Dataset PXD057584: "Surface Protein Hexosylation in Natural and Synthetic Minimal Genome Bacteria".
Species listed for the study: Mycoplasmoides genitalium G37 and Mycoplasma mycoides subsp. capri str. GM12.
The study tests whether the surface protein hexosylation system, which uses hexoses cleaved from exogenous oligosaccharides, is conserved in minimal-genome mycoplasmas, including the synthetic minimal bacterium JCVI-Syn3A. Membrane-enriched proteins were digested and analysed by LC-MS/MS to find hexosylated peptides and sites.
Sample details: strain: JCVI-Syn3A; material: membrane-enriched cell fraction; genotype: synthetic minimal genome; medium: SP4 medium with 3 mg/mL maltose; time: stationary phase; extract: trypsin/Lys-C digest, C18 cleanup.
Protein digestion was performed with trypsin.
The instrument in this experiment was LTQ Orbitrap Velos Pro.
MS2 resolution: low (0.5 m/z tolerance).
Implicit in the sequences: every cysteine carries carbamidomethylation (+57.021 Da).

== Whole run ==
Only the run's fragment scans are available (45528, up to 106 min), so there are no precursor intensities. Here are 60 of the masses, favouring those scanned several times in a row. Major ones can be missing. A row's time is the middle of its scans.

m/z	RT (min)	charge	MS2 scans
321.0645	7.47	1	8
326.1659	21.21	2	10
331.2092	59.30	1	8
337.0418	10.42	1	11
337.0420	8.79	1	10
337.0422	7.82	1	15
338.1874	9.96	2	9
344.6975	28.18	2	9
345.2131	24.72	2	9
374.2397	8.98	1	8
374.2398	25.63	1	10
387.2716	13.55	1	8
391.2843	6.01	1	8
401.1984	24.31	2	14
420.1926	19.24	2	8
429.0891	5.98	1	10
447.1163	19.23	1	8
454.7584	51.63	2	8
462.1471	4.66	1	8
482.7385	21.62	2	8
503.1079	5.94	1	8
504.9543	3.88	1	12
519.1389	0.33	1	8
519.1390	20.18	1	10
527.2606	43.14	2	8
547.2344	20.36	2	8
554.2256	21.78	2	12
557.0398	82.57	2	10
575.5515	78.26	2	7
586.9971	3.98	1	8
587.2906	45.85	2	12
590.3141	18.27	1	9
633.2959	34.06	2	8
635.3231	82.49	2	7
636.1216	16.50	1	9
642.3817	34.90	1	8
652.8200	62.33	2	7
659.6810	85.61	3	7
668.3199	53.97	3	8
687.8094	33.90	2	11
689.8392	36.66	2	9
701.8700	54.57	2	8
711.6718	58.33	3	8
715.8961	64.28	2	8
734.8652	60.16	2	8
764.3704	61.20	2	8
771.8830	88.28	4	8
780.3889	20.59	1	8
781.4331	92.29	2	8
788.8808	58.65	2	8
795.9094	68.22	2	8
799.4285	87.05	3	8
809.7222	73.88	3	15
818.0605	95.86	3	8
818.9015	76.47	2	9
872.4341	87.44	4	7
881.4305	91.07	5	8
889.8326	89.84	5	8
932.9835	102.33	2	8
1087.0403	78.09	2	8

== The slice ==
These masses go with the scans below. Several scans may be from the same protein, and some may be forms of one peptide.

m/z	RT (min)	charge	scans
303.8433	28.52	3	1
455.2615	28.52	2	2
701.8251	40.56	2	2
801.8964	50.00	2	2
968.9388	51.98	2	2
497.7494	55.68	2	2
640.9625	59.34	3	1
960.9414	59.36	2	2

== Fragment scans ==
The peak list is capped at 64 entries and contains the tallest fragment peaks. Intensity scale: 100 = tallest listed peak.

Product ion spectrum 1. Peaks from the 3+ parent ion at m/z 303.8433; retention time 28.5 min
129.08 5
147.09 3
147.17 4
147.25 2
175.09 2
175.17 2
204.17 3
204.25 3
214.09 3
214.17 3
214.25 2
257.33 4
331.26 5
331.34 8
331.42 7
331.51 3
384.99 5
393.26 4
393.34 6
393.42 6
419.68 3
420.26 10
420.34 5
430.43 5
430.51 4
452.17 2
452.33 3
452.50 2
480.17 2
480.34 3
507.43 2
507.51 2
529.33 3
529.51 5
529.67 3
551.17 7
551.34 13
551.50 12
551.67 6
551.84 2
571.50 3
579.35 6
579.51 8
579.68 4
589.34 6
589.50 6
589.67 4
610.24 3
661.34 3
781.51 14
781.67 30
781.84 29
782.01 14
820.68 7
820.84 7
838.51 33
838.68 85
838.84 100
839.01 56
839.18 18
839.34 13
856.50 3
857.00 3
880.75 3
Assignment: AGDHVVLAK - 0.45; or other - 0.55
What each peak is: y8 (838.84), y7 (781.67), a6 (551.50), y3 (331.34), b6 (579.51), y5 (529.51), y4 (430.43), y1 (147.17), b5 (480.34)

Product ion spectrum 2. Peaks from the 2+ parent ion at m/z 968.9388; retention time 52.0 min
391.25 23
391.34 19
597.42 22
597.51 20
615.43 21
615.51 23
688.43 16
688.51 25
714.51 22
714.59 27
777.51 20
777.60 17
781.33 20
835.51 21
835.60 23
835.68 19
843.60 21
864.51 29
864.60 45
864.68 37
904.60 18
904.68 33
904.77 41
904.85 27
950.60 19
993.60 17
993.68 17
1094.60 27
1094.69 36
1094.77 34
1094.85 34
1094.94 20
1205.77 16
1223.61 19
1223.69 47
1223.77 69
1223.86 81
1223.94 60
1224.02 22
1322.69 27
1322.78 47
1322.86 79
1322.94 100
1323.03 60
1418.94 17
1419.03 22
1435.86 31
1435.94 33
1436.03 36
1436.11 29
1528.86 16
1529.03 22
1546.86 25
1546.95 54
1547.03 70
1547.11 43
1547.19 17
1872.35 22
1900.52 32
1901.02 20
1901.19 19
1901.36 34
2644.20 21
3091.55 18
Assignment: TEGDVIVESETEEQPM[Oxidation]K - 0.90
What each peak is: y11 (1322.94), y10 (1223.86), b14 (1547.03), y12 (1436.03), y9 (1094.69), b7 (714.59), y3 (391.25), b6 (615.51), b6-H2O (597.42), b14-H2O (1529.03), b8 (843.60), y6 (777.51), b13 (1418.94), y10-H2O (1205.77)

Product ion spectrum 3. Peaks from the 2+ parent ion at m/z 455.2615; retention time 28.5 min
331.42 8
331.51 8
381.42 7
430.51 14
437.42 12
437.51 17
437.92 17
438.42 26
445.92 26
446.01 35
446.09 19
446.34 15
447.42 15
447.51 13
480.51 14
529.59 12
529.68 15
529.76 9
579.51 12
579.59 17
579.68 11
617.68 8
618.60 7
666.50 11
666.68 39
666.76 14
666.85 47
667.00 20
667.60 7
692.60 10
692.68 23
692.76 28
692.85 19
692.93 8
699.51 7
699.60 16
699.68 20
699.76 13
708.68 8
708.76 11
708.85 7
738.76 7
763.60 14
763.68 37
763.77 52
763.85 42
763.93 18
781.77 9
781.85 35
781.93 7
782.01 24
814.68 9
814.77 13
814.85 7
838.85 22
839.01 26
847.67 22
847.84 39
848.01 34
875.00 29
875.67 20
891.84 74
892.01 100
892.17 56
Assignment: AGDHVVLAK - 0.90
What each peak is: b8 (763.77), y6 (666.85), y7 (781.85), b7 (692.76), y8 (838.85), b6 (579.59), y5 (529.68), b5 (480.51), y4 (430.51), y3 (331.42), b4 (381.42)

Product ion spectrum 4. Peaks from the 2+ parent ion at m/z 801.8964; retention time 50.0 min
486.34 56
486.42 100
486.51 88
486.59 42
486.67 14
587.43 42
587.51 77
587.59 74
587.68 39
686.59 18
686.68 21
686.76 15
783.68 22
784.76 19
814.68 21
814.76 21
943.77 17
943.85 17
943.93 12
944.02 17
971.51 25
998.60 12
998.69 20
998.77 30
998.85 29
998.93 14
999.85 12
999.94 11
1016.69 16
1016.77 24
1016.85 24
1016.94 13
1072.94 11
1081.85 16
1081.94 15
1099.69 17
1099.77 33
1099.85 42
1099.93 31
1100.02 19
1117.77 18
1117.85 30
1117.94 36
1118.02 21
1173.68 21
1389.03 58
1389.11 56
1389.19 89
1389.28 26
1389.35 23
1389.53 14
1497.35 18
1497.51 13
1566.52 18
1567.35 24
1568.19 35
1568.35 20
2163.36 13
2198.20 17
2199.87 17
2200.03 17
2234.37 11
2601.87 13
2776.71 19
Assignment: TISDNEEQVTPLEK - 0.90
What each peak is: y4 (486.42), y5 (587.51), y12 (1389.03), b10-H2O (1099.85), b10 (1117.94), b9-H2O (998.77), b9 (1016.77), y6 (686.68), y7 (814.68), y8 (943.85), y9 (1072.94)

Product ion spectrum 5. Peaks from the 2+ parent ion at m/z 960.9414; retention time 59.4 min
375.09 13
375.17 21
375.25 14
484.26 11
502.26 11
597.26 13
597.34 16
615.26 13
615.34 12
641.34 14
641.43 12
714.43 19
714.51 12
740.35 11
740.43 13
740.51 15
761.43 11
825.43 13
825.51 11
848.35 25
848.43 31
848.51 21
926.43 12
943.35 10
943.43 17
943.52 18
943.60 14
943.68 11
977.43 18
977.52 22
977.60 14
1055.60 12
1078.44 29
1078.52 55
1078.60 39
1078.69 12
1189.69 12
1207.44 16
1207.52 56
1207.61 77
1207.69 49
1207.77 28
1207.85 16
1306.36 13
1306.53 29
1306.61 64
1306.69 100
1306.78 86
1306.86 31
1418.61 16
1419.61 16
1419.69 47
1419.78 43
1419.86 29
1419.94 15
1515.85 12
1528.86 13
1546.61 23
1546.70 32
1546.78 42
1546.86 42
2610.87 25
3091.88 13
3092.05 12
Against scan 2, this peptide measures about 15.99 Da lighter. Recurring here: that scan's b6, b7, b13 and b14. Shifted by that mass: scan 2's y3 to 375.25, y6 to 761.43, y9 to 1078.52, y10 to 1207.61, y11 to 1306.69.
Assignment: TEGDVIVESETEEQPMK - 0.90
What each peak is: y11 (1306.69), y10 (1207.61), y9 (1078.52), y12 (1419.69), b14 (1546.78), b7 (714.43), b6-H2O (597.34), b13 (1418.61), y3 (375.25), b8-H2O (825.43), b14-H2O (1528.86), b6 (615.26), y10-H2O (1189.69), b5 (502.26), b5-H2O (484.26), y6 (761.43)

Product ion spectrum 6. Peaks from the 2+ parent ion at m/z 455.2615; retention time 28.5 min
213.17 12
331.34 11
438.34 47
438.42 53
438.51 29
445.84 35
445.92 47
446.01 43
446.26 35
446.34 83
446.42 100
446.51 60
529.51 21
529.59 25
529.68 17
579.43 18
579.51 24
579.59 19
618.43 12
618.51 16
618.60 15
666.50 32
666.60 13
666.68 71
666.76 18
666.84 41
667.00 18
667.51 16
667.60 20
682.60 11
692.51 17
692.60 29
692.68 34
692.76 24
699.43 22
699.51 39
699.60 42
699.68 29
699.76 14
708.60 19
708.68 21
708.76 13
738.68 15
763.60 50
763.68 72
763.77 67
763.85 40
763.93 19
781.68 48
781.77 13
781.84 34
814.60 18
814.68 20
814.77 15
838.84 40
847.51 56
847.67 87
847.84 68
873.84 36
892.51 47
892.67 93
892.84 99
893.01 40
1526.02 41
Same precursor as scan 3 and at about the same time. Recurring here: scan 3's b6, b7, b8, y3, y5, y6, y7 and y8.
Assignment: AGDHVVLAK - 0.85; or other - 0.15
What each peak is: p-H2O++ (446.42), b8 (763.68), y6 (666.68), y7 (781.68), y8 (838.84), b7 (692.68), y5 (529.59), b6 (579.51), y3 (331.34)

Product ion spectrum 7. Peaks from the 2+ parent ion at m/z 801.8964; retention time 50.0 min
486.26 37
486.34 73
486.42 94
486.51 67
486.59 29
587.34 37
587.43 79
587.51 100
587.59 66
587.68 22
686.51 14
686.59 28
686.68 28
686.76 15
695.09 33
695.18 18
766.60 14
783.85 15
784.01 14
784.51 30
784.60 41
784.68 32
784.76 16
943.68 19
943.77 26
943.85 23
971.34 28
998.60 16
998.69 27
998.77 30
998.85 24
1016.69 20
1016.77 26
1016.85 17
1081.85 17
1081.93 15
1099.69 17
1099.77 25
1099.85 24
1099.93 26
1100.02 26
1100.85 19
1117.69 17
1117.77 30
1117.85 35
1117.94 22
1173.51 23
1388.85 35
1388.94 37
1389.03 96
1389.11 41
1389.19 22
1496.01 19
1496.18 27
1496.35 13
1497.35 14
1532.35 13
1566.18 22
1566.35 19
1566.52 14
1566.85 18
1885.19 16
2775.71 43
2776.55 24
The same precursor as scan 4 and at about the same time. Recurring here: that scan's b9, b10, y4, y5, y6, y8 and y12.
Assignment: TISDNEEQVTPLEK - 0.90
What each peak is: y5 (587.51), y12 (1389.03), y4 (486.42), b10 (1117.85), y12++ (695.09), b9-H2O (998.77), y6 (686.68), y8 (943.77), b9 (1016.77), b10-H2O (1099.77)

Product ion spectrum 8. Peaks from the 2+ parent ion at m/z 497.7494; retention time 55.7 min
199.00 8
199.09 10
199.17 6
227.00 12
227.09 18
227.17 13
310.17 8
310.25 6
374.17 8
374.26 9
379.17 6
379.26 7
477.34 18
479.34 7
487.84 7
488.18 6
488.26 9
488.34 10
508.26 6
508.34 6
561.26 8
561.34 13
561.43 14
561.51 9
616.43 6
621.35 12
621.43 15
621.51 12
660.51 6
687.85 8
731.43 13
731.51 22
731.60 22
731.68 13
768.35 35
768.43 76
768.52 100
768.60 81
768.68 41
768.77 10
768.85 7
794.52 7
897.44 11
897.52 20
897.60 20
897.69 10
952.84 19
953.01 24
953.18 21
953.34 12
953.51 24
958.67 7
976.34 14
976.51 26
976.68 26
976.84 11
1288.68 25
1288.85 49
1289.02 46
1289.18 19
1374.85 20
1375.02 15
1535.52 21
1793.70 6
Assignment: PEFIEMTK - 0.85; or other - 0.15
What each peak is: y6 (768.52), y7 (897.60), b2 (227.09), y5 (621.43), a2 (199.09), b3 (374.26), y3 (379.26), b5 (616.43), y4 (508.34)

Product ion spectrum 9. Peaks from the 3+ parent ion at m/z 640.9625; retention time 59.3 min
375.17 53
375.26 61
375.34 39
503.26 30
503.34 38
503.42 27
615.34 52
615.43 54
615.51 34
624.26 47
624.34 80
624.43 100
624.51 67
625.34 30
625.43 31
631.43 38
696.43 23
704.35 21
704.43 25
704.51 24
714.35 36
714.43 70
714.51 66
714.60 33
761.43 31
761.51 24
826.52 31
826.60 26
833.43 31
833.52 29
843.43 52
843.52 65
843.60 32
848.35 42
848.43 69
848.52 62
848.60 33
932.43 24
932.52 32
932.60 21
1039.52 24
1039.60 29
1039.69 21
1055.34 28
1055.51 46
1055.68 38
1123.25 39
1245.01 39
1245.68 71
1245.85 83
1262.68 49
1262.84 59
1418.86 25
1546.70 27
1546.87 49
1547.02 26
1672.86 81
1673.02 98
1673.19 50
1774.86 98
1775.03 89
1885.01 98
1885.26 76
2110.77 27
Same neutral mass as scan 5, in a different charge state and at about the same time. Shared peaks include that scan's b6, b7, b13, b14, y3 and y6.
Assignment: TEGDVIVESETEEQPMK - 0.90
What each peak is: b16 (1774.86), b7 (714.43), b8 (843.52), y3 (375.26), b6 (615.43), b14 (1546.87), y4 (503.34), y6 (761.43), b13 (1418.86), b7-H2O (696.43)

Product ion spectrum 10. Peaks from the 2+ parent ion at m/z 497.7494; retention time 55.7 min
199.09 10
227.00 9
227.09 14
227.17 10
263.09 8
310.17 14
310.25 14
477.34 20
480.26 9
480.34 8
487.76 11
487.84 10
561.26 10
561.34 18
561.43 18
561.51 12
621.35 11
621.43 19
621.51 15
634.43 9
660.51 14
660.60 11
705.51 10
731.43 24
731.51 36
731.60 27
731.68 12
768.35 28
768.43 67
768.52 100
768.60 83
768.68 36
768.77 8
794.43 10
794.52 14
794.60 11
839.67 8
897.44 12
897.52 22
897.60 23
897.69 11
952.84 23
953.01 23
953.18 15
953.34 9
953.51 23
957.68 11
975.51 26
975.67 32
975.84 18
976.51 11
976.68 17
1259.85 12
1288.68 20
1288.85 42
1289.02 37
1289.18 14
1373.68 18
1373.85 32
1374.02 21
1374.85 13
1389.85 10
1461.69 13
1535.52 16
Assignment: PEFIEMTK - 0.45; or other - 0.55
What each peak is: y6 (768.52), y7 (897.60), y5 (621.43), b2 (227.09), a2 (199.09)

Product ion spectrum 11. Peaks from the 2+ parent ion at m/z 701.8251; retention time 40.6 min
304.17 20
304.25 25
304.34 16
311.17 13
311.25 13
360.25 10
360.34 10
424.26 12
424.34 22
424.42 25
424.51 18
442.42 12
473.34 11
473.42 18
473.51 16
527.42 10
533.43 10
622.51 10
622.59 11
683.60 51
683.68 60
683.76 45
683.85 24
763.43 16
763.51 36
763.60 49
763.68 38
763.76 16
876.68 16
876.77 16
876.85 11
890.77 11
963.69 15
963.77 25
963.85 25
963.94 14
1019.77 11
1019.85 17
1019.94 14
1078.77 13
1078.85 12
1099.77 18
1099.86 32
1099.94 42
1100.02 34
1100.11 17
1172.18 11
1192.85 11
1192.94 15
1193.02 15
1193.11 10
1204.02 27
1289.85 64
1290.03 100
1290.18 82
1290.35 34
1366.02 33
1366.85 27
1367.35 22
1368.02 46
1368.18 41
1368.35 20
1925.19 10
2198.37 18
Assignment: LPNDSITENDER - 0.90
What each peak is: y11 (1290.03), y6 (763.60), b10 (1099.94), y8 (963.85), y2 (304.25), y8-H2O++ (473.51), y7 (876.77), y10 (1192.94), y9 (1078.77), b6-H2O (622.59), b5 (527.42), y4 (533.43)

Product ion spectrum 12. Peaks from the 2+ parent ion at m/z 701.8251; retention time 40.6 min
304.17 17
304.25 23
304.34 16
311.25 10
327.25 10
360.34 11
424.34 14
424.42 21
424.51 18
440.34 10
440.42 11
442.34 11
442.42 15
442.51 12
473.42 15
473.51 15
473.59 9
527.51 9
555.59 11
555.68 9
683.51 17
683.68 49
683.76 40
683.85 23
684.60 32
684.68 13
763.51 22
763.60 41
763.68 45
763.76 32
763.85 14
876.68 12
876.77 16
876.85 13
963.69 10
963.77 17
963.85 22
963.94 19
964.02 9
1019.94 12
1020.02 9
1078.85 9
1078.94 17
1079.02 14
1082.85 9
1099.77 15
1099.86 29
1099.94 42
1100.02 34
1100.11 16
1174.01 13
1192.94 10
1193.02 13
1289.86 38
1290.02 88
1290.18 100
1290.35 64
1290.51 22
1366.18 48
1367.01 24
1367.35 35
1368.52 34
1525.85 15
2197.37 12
The same precursor as scan 11 and at about the same time. The peaks in common include that scan's b10, y2, y6, y7, y8, y9, y10 and y11.
Assignment: LPNDSITENDER - 0.70; or other - 0.30
What each peak is: y11 (1290.02), y6 (763.68), b10 (1099.94), y2 (304.25), y8 (963.85), y9 (1078.94), y7 (876.77), b4 (440.42), y10 (1192.94), y8-H2O++ (473.59), b5 (527.51), b10-NH3 (1082.85)

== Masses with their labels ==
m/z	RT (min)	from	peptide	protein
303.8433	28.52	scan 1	AGDHVVLAK (only a guess)	DNA-binding protein HU (A0AAE2EIL6), if the peptide is right
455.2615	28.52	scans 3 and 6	AGDHVVLAK	DNA-binding protein HU (A0AAE2EIL6)
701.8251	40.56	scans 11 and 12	LPNDSITENDER	HAD ATPase, P-type, IC family protein (A0AAE2EHP3)
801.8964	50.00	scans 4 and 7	TISDNEEQVTPLEK	HAD ATPase, P-type, IC family protein (A0AAE2EHP3)
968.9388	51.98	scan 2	TEGDVIVESETEEQPM[Oxidation]K	DNA-binding protein HU (A0AAE2EIL6)
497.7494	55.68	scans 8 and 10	PEFIEMTK	DNA-binding protein HU (A0AAE2EIL6)
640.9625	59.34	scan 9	TEGDVIVESETEEQPMK	DNA-binding protein HU (A0AAE2EIL6)
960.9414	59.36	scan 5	TEGDVIVESETEEQPMK	DNA-binding protein HU (A0AAE2EIL6)

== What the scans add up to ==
- Scans 2, 3, 5, 6, 8 and 9: 3 peptides of DNA-binding protein HU (TS59_0996, A0AAE2EIL6, Mycoplasma mycoides). These scans cover residues 119-135, 227-234 and 254-262 of its 337 residues. Scans 1 and 10 may belong here too.
- Scans 4, 7 and 11: 2 peptides of HAD ATPase, P-type, IC family protein (TS59_0321, A0AAE2EHP3, Mycoplasma mycoides). These scans cover residues 235-248 and 386-397 of its 968 residues. Scan 12 may belong here too.